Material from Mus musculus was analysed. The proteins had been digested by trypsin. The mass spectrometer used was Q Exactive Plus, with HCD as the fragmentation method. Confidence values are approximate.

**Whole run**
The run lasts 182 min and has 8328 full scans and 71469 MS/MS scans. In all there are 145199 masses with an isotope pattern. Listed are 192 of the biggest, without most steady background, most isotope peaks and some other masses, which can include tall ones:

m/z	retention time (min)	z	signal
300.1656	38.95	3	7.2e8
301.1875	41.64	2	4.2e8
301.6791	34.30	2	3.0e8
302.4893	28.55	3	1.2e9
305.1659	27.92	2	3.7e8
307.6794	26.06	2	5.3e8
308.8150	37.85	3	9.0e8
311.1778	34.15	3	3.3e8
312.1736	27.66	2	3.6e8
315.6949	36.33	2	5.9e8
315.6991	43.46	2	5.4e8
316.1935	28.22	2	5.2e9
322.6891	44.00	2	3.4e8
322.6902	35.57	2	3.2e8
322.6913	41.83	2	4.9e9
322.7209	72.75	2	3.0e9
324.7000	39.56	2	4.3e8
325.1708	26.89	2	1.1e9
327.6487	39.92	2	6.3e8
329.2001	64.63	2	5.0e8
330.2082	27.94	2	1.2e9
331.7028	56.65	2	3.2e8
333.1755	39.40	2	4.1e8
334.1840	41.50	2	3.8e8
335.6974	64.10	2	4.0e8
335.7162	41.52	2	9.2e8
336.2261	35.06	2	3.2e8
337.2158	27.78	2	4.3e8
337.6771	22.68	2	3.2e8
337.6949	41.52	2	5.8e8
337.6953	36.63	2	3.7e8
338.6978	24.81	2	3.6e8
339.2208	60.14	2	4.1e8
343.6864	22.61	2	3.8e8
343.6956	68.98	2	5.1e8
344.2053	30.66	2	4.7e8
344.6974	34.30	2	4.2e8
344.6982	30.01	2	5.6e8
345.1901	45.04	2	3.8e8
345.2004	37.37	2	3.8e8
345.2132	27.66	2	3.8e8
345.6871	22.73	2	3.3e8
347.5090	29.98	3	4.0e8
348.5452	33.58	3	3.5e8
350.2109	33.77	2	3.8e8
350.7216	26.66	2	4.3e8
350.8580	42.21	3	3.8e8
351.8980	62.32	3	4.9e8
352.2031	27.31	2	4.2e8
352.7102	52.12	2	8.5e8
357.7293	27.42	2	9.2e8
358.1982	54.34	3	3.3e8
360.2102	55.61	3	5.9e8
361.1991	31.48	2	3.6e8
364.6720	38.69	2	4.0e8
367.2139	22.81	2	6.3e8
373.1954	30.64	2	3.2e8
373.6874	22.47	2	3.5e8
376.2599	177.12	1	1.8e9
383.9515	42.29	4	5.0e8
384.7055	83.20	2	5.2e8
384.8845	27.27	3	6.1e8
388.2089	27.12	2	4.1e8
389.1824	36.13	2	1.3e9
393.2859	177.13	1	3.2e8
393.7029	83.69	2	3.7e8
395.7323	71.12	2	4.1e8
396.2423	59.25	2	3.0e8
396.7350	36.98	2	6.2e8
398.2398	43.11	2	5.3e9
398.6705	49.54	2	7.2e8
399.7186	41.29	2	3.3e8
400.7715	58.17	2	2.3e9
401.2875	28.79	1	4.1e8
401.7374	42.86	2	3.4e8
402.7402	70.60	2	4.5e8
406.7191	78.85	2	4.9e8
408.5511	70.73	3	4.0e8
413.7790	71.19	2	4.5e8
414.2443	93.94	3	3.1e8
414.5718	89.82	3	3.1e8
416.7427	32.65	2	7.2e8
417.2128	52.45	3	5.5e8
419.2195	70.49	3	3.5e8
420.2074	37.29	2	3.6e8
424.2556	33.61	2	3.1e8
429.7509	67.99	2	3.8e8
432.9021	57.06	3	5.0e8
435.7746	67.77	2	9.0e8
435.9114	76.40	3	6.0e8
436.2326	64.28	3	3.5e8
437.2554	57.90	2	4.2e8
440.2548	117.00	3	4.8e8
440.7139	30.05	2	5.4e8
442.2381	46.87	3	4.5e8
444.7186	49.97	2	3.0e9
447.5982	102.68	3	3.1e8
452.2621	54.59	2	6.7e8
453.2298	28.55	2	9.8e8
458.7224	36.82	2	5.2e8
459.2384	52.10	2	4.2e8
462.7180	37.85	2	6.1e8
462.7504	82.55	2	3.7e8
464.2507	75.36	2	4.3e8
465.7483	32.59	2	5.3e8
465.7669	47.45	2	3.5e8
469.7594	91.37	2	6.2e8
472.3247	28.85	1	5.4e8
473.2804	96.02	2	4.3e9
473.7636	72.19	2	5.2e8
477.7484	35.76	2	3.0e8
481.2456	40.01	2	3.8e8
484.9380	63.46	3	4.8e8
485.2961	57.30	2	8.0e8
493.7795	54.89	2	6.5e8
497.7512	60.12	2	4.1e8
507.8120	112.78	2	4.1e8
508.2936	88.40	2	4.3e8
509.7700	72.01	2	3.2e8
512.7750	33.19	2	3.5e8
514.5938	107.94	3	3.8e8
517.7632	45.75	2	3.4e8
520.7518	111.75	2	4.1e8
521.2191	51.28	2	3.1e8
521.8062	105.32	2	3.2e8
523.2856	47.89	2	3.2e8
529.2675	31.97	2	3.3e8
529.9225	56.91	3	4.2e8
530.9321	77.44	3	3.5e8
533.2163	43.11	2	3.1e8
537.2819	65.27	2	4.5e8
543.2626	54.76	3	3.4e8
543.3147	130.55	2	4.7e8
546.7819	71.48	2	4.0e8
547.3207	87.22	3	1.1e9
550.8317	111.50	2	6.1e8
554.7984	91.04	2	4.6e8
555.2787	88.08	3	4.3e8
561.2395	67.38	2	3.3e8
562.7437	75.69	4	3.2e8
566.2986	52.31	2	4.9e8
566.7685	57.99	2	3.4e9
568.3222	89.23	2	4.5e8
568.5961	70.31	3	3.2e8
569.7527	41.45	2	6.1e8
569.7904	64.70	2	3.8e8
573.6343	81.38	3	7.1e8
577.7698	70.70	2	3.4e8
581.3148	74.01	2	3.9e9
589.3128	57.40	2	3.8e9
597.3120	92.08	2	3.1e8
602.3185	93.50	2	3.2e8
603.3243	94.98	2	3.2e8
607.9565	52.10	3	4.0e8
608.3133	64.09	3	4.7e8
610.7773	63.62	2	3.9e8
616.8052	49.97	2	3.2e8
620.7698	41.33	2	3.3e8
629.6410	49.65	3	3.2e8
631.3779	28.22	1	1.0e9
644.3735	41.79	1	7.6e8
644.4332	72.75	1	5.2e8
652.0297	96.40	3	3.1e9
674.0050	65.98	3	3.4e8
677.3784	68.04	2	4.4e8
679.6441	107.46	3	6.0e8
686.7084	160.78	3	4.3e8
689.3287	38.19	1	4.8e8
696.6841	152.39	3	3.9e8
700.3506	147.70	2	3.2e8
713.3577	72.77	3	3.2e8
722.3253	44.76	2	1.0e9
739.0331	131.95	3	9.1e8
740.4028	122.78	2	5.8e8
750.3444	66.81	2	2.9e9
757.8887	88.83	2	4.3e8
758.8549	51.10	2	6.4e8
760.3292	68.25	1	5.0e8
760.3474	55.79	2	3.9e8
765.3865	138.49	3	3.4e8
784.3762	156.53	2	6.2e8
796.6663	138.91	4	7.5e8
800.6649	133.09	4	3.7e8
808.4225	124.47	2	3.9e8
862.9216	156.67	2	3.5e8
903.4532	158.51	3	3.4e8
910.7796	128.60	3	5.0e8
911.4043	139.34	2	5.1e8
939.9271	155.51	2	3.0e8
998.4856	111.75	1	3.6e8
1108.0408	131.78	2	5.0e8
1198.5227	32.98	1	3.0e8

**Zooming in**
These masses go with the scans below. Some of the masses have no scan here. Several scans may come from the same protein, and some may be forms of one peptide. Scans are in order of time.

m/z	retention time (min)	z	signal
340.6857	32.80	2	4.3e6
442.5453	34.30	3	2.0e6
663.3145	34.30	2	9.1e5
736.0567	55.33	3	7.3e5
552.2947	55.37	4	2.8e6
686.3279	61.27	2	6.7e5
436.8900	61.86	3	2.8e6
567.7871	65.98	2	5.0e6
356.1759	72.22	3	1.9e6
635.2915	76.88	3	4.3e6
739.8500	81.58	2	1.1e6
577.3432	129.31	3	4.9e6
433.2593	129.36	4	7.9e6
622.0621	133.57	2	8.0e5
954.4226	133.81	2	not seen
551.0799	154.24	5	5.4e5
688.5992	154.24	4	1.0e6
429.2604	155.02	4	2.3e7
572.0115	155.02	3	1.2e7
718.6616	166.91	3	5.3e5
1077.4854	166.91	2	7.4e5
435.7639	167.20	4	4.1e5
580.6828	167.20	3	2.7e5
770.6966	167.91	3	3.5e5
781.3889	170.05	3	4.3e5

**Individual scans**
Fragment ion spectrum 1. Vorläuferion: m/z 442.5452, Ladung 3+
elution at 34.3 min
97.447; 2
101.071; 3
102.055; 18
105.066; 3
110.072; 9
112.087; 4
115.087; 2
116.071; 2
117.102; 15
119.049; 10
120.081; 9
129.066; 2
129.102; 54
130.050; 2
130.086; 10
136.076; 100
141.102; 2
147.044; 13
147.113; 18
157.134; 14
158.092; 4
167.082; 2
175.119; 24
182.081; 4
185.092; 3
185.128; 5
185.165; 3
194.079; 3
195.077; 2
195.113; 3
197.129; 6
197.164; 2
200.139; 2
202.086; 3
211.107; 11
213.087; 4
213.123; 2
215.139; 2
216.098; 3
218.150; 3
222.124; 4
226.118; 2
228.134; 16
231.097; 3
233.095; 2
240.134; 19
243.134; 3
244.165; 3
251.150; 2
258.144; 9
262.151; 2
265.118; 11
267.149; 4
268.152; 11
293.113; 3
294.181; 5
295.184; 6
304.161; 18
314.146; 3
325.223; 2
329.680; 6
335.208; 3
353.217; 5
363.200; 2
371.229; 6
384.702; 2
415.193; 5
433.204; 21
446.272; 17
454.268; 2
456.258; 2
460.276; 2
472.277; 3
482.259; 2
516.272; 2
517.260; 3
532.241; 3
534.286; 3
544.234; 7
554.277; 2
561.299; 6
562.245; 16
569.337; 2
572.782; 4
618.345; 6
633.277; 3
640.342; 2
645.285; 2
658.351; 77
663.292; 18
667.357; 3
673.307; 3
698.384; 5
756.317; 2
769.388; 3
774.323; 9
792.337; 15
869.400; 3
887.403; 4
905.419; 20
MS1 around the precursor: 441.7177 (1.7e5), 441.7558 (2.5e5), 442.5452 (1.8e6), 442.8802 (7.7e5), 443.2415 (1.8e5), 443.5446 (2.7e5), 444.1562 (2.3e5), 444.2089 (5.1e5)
What each peak is: {"y1": 175.12, "y2": 304.16, "y3": 433.20, "y4": 562.25, "y5": 663.29, "y6": 792.34, "y7": 905.42, "y8 2+": 517.26, "b2": 293.11, "b3 2+": 211.11, "b4": 534.29, "y1-NH3": 158.09, "y3-H2O": 415.19, "y4-H2O": 544.23, "y5-H2O": 645.29, "y6-H2O": 774.32, "y7-H2O": 887.40, "y9-H2O 2+": 572.78, "a2": 265.12, "int EKL-H2O": 353.22, "int EKL": 371.23, "int KLET": 472.28, "imm. E": 102.06, "imm. R-NH3": 112.09, "imm. Y": 136.08}
Peptide call: YEKLETEEER
Match probability: 0.99
Runners-up: -
Source protein: Beta-adrenergic receptor kinase 1 (Grk2, Q99MK8)

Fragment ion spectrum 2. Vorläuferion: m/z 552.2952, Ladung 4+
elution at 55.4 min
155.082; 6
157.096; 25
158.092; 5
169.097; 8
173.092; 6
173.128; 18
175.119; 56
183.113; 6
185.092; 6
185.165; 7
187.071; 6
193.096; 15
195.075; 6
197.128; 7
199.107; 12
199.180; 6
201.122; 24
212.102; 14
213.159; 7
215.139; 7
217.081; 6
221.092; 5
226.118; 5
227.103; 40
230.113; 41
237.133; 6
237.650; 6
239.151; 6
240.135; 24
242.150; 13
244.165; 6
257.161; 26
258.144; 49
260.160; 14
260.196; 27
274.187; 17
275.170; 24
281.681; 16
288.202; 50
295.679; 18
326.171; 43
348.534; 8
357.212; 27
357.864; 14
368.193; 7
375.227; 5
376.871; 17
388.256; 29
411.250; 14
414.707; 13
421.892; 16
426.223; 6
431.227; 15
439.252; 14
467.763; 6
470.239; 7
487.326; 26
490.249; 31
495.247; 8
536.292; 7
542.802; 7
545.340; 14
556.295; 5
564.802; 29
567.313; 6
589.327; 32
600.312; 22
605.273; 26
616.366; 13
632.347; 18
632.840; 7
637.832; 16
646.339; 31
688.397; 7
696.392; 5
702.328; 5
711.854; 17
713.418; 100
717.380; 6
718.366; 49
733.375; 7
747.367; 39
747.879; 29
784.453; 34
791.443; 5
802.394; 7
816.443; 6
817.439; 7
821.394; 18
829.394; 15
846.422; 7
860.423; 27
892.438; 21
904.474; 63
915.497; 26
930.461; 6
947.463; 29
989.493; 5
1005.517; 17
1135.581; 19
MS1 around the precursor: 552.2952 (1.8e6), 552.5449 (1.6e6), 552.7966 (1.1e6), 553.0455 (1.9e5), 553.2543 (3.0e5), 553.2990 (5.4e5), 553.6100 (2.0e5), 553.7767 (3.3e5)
What each peak is: {"y2": 275.17, "y3": 388.26, "y4": 487.33, "y4 2+": 244.17, "y5": 616.37, "y6": 713.42, "y6 2+": 357.21, "y7": 784.45, "y8": 915.50, "y10": 1135.58, "b4 2+": 260.16, "b5 2+": 295.68, "b9 2+": 467.76, "b10 2+": 536.29, "b10 3+": 357.86, "b11 2+": 564.80, "b11 3+": 376.87, "b12 2+": 646.34, "b12 3+": 431.23, "b13 2+": 711.85, "b14 2+": 747.37, "b16 2+": 860.42, "y2-H2O": 257.16, "y2-NH3": 258.14, "y6-NH3": 696.39, "b8-NH3": 816.44, "b11-NH3 2+": 556.30, "int PEV": 326.17, "int PEVL": 439.25, "int PEVLQ": 567.31}
Peptide call: KRPHASVGTHGYMAPEVLQK
Match probability: 0.99
Runners-up: -
Source protein: Beta-adrenergic receptor kinase 1 (Grk2, Q99MK8)

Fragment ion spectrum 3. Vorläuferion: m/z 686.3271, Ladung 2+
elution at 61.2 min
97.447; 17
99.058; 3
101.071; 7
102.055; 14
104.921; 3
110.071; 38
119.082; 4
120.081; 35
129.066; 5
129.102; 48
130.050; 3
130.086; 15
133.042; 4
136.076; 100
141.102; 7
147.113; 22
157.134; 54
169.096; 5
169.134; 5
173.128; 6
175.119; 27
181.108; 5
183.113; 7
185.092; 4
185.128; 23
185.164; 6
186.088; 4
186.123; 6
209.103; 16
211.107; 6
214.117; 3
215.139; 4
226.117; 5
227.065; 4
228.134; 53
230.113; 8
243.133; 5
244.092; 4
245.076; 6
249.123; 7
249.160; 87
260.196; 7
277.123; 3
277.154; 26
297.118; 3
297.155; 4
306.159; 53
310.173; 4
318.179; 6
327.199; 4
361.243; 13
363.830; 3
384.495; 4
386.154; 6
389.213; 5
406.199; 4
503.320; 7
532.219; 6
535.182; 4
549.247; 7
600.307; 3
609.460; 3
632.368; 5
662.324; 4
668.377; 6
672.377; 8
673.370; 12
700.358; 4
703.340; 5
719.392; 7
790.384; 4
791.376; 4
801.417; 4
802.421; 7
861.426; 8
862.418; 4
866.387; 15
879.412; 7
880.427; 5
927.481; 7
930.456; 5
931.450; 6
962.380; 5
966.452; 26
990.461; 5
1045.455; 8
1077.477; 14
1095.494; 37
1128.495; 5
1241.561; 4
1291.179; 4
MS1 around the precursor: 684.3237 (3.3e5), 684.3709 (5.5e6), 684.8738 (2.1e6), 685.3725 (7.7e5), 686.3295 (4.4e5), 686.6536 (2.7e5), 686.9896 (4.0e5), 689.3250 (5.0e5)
What each peak is: {"y1": 147.11, "y2": 260.20, "y3": 361.24, "y5": 503.32, "y7": 719.39, "y8": 879.41, "y9": 966.45, "y10": 1095.49, "b2": 277.15, "b3": 406.20, "y1-H2O": 129.10, "y1-NH3": 130.09, "y10-H2O": 1077.48, "a2": 249.16, "imm. E": 102.06, "imm. C(cam)": 133.04, "imm. Y": 136.08}
Peptide call: YLESC[Carbamidomethyl]SEAATLK
Match probability: 0.99
Runners-up: -
Source protein: Period circadian protein homolog 2 (Per2, O54943)

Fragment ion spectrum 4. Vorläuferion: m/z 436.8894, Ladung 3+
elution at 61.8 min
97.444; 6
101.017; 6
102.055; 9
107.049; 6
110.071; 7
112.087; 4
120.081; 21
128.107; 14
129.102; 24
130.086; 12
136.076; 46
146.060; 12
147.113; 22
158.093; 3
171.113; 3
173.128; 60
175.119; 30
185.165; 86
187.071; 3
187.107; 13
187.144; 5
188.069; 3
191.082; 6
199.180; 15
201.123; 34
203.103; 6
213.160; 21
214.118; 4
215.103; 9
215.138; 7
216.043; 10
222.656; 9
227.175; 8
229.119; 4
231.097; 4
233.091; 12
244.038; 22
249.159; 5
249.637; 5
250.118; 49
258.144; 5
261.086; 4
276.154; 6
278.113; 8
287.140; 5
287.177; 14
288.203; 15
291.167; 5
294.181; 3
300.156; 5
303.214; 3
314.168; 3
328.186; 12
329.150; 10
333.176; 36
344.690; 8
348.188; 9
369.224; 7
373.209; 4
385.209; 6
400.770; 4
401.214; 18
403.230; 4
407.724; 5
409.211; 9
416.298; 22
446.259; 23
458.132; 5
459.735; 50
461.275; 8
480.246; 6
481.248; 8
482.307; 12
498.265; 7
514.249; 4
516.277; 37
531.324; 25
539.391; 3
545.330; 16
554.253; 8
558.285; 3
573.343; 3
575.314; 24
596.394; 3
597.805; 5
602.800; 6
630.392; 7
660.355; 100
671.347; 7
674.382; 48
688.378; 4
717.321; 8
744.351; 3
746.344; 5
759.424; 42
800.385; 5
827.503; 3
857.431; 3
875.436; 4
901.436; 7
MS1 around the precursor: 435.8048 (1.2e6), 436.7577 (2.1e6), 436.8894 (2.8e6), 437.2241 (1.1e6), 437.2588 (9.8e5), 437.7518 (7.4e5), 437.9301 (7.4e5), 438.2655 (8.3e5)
What each peak is: {"y1": 175.12, "y3 2+": 222.66, "y4": 573.34, "y4 2+": 287.18, "y5": 688.38, "y5 2+": 344.69, "y6 2+": 409.21, "y7 2+": 459.74, "y8 2+": 516.28, "y9 2+": 597.81, "b2": 278.11, "y1-NH3": 158.09, "y5-NH3": 671.35, "y6-NH3": 800.39, "y7-NH3": 901.44, "b2-NH3": 261.09, "a2": 250.12, "imm. E": 102.06, "imm. R-NH3": 112.09, "imm. Y": 136.08}
Peptide call: NYITEDELRR
Match probability: 0.99
Runners-up: -
Source protein: Alpha-actinin-1 (Actn1, Q7TPR4)
Probable second peptide in the scan: IVDVIGEK, charge 2, m/z 436.76; its peaks: y1 147.11, b2 213.16, y2 276.15, b3 328.19, y3 333.18, y4 446.26, y5 545.33, y6 660.36, y7 759.42

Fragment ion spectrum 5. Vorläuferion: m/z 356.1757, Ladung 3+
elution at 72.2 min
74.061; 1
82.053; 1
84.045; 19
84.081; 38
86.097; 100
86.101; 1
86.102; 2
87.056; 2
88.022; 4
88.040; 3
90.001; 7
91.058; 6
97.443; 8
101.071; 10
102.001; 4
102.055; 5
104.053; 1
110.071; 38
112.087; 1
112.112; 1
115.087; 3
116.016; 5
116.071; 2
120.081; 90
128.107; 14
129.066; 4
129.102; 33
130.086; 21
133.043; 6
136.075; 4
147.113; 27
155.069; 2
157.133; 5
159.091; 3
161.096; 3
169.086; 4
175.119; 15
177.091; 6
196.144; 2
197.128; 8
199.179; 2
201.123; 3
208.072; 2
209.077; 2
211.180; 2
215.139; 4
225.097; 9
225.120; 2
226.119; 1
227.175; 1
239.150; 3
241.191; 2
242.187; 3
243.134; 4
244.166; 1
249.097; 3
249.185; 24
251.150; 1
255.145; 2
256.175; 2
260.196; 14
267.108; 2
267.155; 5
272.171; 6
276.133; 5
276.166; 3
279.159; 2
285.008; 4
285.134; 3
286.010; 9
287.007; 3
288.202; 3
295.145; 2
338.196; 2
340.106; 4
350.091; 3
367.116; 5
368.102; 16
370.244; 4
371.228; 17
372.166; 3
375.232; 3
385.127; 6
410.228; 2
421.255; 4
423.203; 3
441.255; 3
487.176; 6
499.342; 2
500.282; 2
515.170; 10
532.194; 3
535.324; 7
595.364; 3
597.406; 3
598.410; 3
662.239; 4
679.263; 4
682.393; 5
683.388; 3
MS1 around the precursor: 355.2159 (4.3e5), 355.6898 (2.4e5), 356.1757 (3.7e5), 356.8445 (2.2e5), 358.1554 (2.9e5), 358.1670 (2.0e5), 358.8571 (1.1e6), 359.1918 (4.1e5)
What each peak is: {"y1": 147.11, "y1 2+": 74.06, "y2": 260.20, "y4": 535.32, "y5": 682.39, "y6 2+": 410.23, "b3": 385.13, "b4": 532.19, "b5": 679.26, "y1-H2O": 129.10, "y1-NH3": 130.09, "y2-H2O": 242.19, "y3-H2O": 370.24, "y3-NH3": 371.23, "b3-H2O": 367.12, "a1": 133.04, "int SH": 225.10, "int FQ": 276.13, "int HF": 285.13, "int FF": 295.15, "int SHF": 372.17, "int FFQ": 423.20, "imm. Q-NH3": 84.05, "imm. K-NH3": 84.08, "imm. L/I": 86.10, "imm. Q": 101.07, "imm. H": 110.07, "imm. F": 120.08}
Peptide call: C[Carbamidomethyl]SHFFQLK
Match probability: 0.99
Runners-up: -
Source protein: C-Jun-amino-terminal kinase-interacting protein 1 (Mapk8ip1, Q9WVI9)

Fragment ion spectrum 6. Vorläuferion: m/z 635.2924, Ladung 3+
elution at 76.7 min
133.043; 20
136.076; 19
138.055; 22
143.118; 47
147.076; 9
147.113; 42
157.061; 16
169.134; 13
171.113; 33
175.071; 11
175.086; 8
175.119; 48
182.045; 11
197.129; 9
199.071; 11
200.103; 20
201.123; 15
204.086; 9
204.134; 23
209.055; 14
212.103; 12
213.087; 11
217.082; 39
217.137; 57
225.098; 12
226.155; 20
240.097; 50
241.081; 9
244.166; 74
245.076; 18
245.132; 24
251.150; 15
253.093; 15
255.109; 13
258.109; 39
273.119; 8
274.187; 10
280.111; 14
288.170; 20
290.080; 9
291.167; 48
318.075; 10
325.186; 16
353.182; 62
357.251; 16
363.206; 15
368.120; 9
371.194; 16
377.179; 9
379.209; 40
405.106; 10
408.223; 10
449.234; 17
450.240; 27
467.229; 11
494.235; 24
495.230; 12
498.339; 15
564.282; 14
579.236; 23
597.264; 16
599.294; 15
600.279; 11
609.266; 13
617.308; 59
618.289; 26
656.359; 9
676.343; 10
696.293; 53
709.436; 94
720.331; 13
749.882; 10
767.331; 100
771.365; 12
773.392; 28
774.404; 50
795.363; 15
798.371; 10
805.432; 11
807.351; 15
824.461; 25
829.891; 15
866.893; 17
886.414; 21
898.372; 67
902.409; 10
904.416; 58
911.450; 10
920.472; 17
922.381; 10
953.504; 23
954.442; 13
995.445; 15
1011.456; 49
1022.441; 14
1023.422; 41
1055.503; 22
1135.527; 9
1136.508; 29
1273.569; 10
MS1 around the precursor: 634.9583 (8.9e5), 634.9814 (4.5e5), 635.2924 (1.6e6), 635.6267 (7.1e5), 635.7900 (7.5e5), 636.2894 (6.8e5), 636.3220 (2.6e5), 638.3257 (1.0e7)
What each peak is: {"y1": 175.12, "y6": 720.33, "y8": 904.42, "y16 2+": 886.41, "b2": 245.13, "a2": 217.14}
Peptide call: MLVESSNTHPSPDDAFR as its M+1 isotope
Match probability: 0.75
Runners-up: something unlisted (0.25)
Source protein: Period circadian protein homolog 2 (Per2, O54943), if the peptide is right

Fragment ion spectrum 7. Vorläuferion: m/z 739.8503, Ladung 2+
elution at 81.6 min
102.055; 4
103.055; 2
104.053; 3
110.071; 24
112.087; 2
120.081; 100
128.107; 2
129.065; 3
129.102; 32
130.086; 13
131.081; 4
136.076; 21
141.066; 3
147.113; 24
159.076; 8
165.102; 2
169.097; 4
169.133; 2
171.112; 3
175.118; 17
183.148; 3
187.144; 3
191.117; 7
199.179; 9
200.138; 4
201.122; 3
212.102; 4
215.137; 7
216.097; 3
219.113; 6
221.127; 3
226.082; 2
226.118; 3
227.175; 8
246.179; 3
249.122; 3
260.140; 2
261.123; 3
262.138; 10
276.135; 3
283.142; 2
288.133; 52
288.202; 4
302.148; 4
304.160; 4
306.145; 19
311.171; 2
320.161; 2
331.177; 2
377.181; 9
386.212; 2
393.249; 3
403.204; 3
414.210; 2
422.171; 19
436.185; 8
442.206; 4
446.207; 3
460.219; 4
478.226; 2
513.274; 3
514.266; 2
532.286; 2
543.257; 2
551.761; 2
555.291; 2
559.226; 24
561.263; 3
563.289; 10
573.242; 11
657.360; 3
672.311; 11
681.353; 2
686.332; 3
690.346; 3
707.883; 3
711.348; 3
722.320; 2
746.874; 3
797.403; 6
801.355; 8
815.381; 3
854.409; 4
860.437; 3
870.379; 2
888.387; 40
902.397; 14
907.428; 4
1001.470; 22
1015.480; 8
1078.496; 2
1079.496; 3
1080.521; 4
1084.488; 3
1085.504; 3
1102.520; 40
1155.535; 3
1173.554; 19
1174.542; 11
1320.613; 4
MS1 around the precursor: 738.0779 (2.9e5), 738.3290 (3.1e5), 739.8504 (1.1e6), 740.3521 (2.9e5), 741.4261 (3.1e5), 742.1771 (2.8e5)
What each peak is: -
Peptide call: unknown

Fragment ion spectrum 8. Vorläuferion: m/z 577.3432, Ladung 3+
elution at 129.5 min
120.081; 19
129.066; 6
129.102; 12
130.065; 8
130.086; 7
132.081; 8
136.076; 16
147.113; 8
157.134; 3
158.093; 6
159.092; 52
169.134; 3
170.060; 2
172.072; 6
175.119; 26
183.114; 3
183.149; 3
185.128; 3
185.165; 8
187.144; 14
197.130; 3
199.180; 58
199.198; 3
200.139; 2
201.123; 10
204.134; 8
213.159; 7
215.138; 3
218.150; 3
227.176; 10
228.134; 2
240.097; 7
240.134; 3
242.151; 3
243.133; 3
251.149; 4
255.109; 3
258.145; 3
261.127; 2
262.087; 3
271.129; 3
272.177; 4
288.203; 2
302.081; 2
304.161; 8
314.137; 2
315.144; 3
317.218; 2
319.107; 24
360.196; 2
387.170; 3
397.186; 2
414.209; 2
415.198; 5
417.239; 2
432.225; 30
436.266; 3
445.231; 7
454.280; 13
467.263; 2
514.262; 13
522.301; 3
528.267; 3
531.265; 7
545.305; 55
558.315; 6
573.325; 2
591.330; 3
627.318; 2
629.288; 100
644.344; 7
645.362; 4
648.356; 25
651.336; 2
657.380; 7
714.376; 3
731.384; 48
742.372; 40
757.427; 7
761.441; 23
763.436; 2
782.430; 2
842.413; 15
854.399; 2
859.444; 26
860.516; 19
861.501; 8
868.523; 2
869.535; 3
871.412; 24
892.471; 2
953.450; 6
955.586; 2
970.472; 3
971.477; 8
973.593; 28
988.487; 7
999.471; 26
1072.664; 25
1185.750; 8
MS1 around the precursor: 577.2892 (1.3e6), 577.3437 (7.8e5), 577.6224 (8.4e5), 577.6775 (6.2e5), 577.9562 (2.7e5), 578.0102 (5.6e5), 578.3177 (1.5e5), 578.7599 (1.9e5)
What each peak is: {"y1": 147.11, "y2": 204.13, "y3": 317.22, "y4": 454.28, "y5": 591.33, "y6": 648.36, "y7": 761.44, "y8": 860.52, "y9": 973.59, "y10": 1072.66, "y11": 1185.75, "b2": 227.18, "b7": 757.43, "y1-H2O": 129.10, "y1-NH3": 130.09, "y4-H2O": 436.27, "a2": 199.18, "int GNM[Oxidation]": 319.11, "int M[Oxidation]IV": 360.20, "int LGHH": 445.23}
Peptide call: LLGNM[Oxidation]IVIVLGHHLGK
Match probability: 0.99
Runners-up: -
Source protein: Hemoglobin subunit beta-1 (Hbb-b1, P02088) (or a close relative)
Probable second peptide in the scan: RELDDLEQWIQER, charge 3, m/z 577.29; its peaks: y1 175.12, y2 304.16, b4 514.26, y4 545.31, b5 629.29, y5 731.38, b6 742.37, y6 859.44, b7 871.41, y7 988.49, b8 999.47

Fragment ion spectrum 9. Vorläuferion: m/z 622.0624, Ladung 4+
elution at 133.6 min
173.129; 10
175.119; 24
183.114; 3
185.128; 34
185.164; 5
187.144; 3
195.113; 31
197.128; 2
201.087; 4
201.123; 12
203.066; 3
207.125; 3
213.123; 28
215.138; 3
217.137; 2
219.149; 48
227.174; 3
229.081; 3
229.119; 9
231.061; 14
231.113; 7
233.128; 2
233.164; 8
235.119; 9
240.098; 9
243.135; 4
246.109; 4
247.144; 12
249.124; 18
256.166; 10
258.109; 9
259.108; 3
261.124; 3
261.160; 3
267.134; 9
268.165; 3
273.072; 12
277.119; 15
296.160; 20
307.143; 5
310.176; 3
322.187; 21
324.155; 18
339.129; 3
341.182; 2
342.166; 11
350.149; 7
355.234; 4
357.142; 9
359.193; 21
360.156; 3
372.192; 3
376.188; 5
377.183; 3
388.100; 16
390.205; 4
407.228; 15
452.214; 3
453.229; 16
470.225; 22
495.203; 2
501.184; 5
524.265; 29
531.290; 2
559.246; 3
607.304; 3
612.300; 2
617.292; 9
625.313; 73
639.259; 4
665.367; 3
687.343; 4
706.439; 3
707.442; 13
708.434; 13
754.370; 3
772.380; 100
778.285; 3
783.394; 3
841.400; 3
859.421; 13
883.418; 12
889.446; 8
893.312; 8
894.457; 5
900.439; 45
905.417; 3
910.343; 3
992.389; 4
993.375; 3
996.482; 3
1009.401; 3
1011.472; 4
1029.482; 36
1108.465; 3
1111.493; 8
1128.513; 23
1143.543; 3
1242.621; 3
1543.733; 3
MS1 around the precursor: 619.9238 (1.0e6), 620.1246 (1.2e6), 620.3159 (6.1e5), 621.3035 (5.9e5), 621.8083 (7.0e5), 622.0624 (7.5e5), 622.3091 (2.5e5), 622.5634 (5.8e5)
What each peak is: {"y2": 310.18, "y3": 407.23, "y6": 772.38, "y7": 859.42, "y8": 996.48, "y9": 1143.54, "y13": 1543.73, "y15 2+": 889.45, "b2": 247.14, "b3": 376.19, "b11": 1242.62, "y3-NH3": 390.21, "y5-H2O 2+": 296.16, "y6-H2O": 754.37, "y7-H2O": 841.40, "a2": 219.15, "int PHD": 350.15}
Peptide call: FVEFLAPHDVSVFHSYTTPYK as its M+1 isotope
Match probability: 0.99
Runners-up: -
Source protein: Period circadian protein homolog 2 (Per2, O54943)

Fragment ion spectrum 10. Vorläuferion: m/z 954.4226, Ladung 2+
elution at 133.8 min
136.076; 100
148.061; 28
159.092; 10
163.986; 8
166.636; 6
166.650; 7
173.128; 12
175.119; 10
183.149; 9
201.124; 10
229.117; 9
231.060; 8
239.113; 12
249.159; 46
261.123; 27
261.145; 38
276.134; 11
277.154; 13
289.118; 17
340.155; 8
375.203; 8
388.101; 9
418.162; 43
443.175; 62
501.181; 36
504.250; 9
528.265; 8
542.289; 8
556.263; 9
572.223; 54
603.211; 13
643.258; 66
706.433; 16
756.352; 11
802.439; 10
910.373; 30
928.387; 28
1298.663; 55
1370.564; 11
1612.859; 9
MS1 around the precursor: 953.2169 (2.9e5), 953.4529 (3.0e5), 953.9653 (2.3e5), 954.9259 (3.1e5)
What each peak is: {"y1": 148.06, "y2": 261.15, "b2": 276.13, "b3": 375.20, "b4": 504.25, "b7": 928.39, "b11": 1370.56, "b7-H2O": 910.37, "int PTED": 443.18, "int PTEDI": 556.26, "imm. Y": 136.08}
Peptide call: QFVEYTC[Carbamidomethyl]PTEDIYLE as its M+1 isotope
Match probability: 0.99
Runners-up: -
Source protein: C-Jun-amino-terminal kinase-interacting protein 1 (Mapk8ip1, Q9WVI9)

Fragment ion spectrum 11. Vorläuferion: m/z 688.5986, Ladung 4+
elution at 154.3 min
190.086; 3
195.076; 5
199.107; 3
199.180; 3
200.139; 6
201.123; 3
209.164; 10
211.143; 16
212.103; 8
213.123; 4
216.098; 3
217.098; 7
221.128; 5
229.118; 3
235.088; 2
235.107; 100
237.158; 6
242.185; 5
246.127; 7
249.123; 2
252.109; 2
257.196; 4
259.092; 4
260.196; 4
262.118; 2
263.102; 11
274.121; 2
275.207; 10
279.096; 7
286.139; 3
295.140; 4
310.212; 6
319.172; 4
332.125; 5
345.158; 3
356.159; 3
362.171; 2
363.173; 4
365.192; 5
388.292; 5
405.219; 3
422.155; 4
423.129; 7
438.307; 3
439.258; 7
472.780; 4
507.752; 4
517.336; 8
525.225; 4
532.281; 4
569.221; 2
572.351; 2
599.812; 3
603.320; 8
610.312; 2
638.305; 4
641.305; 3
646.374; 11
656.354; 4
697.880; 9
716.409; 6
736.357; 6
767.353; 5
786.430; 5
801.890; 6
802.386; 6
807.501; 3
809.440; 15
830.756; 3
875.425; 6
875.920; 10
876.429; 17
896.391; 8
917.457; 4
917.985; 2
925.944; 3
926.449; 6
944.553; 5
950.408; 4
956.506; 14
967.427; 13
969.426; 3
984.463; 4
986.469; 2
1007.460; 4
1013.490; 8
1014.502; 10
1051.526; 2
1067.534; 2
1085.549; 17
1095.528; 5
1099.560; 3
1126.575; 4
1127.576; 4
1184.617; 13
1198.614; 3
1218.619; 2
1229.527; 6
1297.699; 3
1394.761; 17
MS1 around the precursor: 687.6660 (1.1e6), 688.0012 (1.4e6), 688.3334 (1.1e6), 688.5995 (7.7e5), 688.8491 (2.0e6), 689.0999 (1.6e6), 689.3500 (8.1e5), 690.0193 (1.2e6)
What each peak is: {"y2": 275.21, "y3": 388.29, "y4": 517.34, "y5": 646.37, "y6": 809.44, "y6 2+": 405.22, "y7": 956.51, "y8": 1085.55, "y9": 1184.62, "y10": 1297.70, "y11": 1394.76, "y11 2+": 697.88, "b2": 263.10, "b3": 423.13, "b10": 1229.53, "y2-H2O": 257.20, "y8-H2O": 1067.53, "a2": 235.11, "int PLV": 310.21, "int LNH": 365.19, "int YEE": 422.16, "int KPLV": 438.31, "int C[Carbamidomethyl]LNH": 525.23, "int EFYE": 569.22}
Peptide call: DFC[Carbamidomethyl]LNHLEEAKPLVEFYEEIKK
Match probability: 0.99
Runners-up: -
Source protein: Beta-adrenergic receptor kinase 1 (Grk2, Q99MK8)

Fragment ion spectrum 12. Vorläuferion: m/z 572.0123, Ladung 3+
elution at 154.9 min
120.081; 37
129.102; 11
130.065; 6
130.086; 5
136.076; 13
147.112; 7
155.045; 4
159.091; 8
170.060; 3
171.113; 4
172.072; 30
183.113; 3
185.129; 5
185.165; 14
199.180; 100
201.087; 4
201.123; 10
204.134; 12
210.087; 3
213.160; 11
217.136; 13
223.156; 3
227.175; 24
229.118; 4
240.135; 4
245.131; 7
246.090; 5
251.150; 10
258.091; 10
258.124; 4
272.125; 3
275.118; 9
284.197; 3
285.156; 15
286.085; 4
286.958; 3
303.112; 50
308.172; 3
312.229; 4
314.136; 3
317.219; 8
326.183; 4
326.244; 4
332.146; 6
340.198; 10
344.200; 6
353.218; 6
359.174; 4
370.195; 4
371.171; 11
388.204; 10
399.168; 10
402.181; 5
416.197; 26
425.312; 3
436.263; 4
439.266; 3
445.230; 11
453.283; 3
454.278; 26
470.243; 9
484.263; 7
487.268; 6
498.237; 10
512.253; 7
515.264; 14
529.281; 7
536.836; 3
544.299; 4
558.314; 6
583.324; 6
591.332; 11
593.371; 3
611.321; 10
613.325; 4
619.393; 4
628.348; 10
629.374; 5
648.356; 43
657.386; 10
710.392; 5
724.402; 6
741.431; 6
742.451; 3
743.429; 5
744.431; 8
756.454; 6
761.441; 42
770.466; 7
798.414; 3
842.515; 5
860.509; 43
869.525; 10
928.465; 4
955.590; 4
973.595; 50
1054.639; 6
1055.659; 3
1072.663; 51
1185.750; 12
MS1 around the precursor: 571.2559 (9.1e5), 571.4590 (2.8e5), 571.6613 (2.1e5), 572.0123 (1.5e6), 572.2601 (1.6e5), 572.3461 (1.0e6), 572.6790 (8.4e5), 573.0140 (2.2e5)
Compared with scan 8, the neutral mass is about 15.99 Da lighter. The peaks in common include that scan's y4, y5, y6, y7, y8, y9, y10 and y11. Shifted by that mass: that scan's b7 to 741.43.
What each peak is: {"y1": 147.11, "y2": 204.13, "y3": 317.22, "y4": 454.28, "y5": 591.33, "y6": 648.36, "y7": 761.44, "y8": 860.51, "y9": 973.60, "y10": 1072.66, "y10 2+": 536.84, "y11": 1185.75, "y11 2+": 593.37, "y14 2+": 744.43, "b2": 227.18, "b3": 284.20, "b5": 529.28, "b7": 741.43, "y1-H2O": 129.10, "y1-NH3": 130.09, "y4-H2O": 436.26, "b5-NH3": 512.25, "b7-NH3": 724.40, "a2": 199.18, "int LG": 171.11, "int GN": 172.07, "int IV-CO": 185.17, "int IV": 213.16, "int MI-CO": 217.14, "int HL-CO": 223.16, "int MI": 245.13, "int NM": 246.09, "int HL": 251.15, "int LGN": 285.16, "int GNM": 303.11, "int LGH": 308.17, "int VIV": 312.23, "int IVI": 326.24, "int GHH": 332.15, "int MIV": 344.20, "int NMI": 359.17, "int LGNM": 416.20, "int IVIV": 425.31, "int LGHH": 445.23}
Peptide call: LLGNMIVIVLGHHLGK
Match probability: 0.99
Runners-up: -
Source protein: Hemoglobin subunit beta-1 (Hbb-b1, P02088) (or a close relative)

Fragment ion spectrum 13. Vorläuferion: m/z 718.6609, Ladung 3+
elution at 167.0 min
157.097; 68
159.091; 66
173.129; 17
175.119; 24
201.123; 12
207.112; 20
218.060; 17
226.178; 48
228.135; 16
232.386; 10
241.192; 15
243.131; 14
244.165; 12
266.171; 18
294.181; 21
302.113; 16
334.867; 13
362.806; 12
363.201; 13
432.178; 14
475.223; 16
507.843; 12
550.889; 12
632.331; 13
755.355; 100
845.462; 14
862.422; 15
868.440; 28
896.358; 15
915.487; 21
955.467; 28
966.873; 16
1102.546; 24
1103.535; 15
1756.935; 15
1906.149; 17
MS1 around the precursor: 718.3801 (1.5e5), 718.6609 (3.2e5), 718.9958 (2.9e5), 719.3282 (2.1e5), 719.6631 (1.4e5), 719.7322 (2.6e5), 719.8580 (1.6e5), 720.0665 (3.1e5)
What each peak is: {"y2": 294.18, "y6": 755.36, "y7": 868.44, "y8": 955.47, "y9": 1102.55, "b2": 157.10, "b3": 228.14, "int SL-CO": 173.13, "int SL": 201.12, "int GC[Carbamidomethyl]": 218.06, "int DW": 302.11, "imm. W": 159.09}
Peptide call: GVAYDSSADWFSLGC[Carbamidomethyl]MLFK
Match probability: 0.90
Runners-up: -
Source protein: Beta-adrenergic receptor kinase 1 (Grk2, Q99MK8)

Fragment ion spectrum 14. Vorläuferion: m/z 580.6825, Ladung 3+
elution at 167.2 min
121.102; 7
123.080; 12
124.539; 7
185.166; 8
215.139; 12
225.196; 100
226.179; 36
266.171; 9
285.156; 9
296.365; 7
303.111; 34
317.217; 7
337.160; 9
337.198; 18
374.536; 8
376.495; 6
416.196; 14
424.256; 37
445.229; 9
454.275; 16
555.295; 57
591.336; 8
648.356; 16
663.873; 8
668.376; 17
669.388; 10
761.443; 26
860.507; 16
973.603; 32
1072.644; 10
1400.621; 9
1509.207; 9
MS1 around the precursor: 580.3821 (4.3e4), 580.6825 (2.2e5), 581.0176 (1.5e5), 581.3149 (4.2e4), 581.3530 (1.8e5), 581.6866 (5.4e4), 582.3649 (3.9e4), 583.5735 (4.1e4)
Relative to scan 12, the neutral mass is about 26.01 Da heavier. Recurring here: that scan's y3, y4, y5, y6, y7, y8, y9 and y10. Moved by the same mass: scan 12's b5 to 555.30.
What each peak is: {"y3": 317.22, "y4": 454.28, "y5": 591.34, "y6": 648.36, "y7": 761.44, "y8": 860.51, "y9": 973.60, "y10": 1072.64, "b4": 424.26, "b5": 555.30, "b6": 668.38, "a2": 225.20, "int LGN": 285.16, "int GNM": 303.11, "int LGNM": 416.20, "int LGHH": 445.23}
Peptide call: [Delta:H(2)C(2)]-LLGNMIVIVLGHHLGK
Match probability: 0.90
Runners-up: -
Source protein: Hemoglobin subunit beta-1 (Hbb-b1, P02088) (or a close relative)

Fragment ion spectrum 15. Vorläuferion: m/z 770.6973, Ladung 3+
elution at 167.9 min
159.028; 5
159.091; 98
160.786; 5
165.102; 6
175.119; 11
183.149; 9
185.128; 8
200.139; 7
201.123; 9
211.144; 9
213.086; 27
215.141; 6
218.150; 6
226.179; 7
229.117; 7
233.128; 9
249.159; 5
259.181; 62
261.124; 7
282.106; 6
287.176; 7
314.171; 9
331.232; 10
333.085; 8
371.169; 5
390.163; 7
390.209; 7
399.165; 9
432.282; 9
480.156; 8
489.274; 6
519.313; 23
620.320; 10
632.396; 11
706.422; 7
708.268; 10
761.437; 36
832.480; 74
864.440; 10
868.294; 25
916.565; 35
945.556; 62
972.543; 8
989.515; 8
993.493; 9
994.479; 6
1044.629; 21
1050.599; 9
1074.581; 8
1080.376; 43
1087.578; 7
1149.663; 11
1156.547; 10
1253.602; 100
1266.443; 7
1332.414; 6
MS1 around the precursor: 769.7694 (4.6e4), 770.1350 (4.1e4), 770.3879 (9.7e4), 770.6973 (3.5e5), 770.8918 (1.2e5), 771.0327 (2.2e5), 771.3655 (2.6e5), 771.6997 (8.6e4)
What each peak is: {"y2": 218.15, "y3": 331.23, "y4": 432.28, "y5": 519.31, "y6": 632.40, "y7": 761.44, "y8": 832.48, "y9": 945.56, "y10": 1044.63, "b4": 480.16, "b6": 708.27, "b7": 868.29, "b9": 1080.38, "b10": 1266.44, "y2-H2O": 200.14, "y2-NH3": 201.12, "y18-NH3 2+": 993.49, "int LA": 185.13, "int PD": 213.09, "int TL": 215.14, "int DL": 229.12, "int LAE": 314.17, "int C[Carbamidomethyl]GD": 333.09, "int PDW": 399.17, "imm. W": 159.09}
Peptide call: FC[Carbamidomethyl]GDLDC[Carbamidomethyl]PDWVLAEISTLAK
Match probability: 0.99
Runners-up: -
Source protein: COMM domain-containing protein 4 (Commd4, Q9CQ02)

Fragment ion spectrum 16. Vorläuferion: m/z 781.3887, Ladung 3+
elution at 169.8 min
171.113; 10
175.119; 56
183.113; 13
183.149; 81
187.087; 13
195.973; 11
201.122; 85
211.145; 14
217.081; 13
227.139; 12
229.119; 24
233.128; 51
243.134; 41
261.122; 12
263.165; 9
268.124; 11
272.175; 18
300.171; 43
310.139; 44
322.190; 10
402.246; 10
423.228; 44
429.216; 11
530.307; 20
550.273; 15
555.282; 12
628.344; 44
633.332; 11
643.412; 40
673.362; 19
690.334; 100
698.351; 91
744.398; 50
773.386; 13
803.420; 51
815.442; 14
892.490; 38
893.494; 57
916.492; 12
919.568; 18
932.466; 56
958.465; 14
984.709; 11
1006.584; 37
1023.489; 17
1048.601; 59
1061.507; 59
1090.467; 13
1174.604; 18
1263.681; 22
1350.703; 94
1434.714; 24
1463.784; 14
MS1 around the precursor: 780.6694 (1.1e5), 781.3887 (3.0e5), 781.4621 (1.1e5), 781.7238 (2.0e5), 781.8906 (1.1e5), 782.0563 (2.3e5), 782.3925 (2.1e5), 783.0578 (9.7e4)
What each peak is: {"y1": 175.12, "y3": 402.25, "y4": 530.31, "y5": 690.33, "y6": 803.42, "y7": 932.47, "y8": 1061.51, "y9": 1174.60, "y11": 1434.71, "b6": 633.33, "y12-NH3 2+": 773.39, "a2": 183.11, "int PPD": 310.14, "int PPDL": 423.23, "int PPDLFQ": 698.35}
Peptide call: [Gln->pyro-Glu]-QVPPDLFQPYIEEIC[Carbamidomethyl]QNLR
Match probability: 0.99
Runners-up: -
Source protein: Beta-adrenergic receptor kinase 1 (Grk2, Q99MK8)

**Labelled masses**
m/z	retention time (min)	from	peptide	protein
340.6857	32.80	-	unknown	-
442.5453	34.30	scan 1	YEKLETEEER	Grk2
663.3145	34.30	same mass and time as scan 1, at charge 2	YEKLETEEER	Grk2
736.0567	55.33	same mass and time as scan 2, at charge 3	KRPHASVGTHGYMAPEVLQK	Grk2
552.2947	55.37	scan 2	KRPHASVGTHGYMAPEVLQK	Grk2
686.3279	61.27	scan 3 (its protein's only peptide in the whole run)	YLESC[Carbamidomethyl]SEAATLK	Per2 (rests on one peptide)
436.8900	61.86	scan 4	NYITEDELRR	Actn1
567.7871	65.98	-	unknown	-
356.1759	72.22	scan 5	C[Carbamidomethyl]SHFFQLK	Mapk8ip1
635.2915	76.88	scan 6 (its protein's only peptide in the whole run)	MLVESSNTHPSPDDAFR as its M+1 isotope (uncertain)	Per2, if the peptide is right (rests on one peptide)
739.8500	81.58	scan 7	unknown	-
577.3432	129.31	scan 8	LLGNM[Oxidation]IVIVLGHHLGK	Hbb-b1 (or a close relative)
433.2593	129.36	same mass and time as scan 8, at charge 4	LLGNM[Oxidation]IVIVLGHHLGK	Hbb-b1 (or a close relative)
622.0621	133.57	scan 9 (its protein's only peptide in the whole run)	FVEFLAPHDVSVFHSYTTPYK as its M+1 isotope	Per2 (rests on one peptide)
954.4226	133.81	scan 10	QFVEYTC[Carbamidomethyl]PTEDIYLE as its M+1 isotope	Mapk8ip1
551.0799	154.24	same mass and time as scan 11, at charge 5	DFC[Carbamidomethyl]LNHLEEAKPLVEFYEEIKK	Grk2
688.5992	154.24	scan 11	DFC[Carbamidomethyl]LNHLEEAKPLVEFYEEIKK	Grk2
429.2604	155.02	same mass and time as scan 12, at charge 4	LLGNMIVIVLGHHLGK	Hbb-b1 (or a close relative)
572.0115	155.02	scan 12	LLGNMIVIVLGHHLGK	Hbb-b1 (or a close relative)
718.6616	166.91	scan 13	GVAYDSSADWFSLGC[Carbamidomethyl]MLFK	Grk2
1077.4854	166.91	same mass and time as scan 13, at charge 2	GVAYDSSADWFSLGC[Carbamidomethyl]MLFK	Grk2
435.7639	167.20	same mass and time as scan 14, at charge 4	[Delta:H(2)C(2)]-LLGNMIVIVLGHHLGK	Hbb-b1 (or a close relative)
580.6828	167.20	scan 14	[Delta:H(2)C(2)]-LLGNMIVIVLGHHLGK	Hbb-b1 (or a close relative)
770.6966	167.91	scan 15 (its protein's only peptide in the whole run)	FC[Carbamidomethyl]GDLDC[Carbamidomethyl]PDWVLAEISTLAK	Commd4 (rests on one peptide)
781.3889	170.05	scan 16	[Gln->pyro-Glu]-QVPPDLFQPYIEEIC[Carbamidomethyl]QNLR	Grk2

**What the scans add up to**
- Scans 1, 2, 11, 13 and 16: 5 peptides of Beta-adrenergic receptor kinase 1 (Grk2, Q99MK8). These scans cover residues 70-101, 140-158 and 345-383 of its 689 residues.
- Scans 3 and 9: 2 peptides of Period circadian protein homolog 2 (Per2, O54943). These scans cover residues 225-245 and 596-607 of its 1257 residues. Scan 6 may belong here too.
- Scans 5 and 10: 2 peptides of C-Jun-amino-terminal kinase-interacting protein 1 (Mapk8ip1, Q9WVI9). These scans cover residues 631-638 and 693-707 of its 707 residues.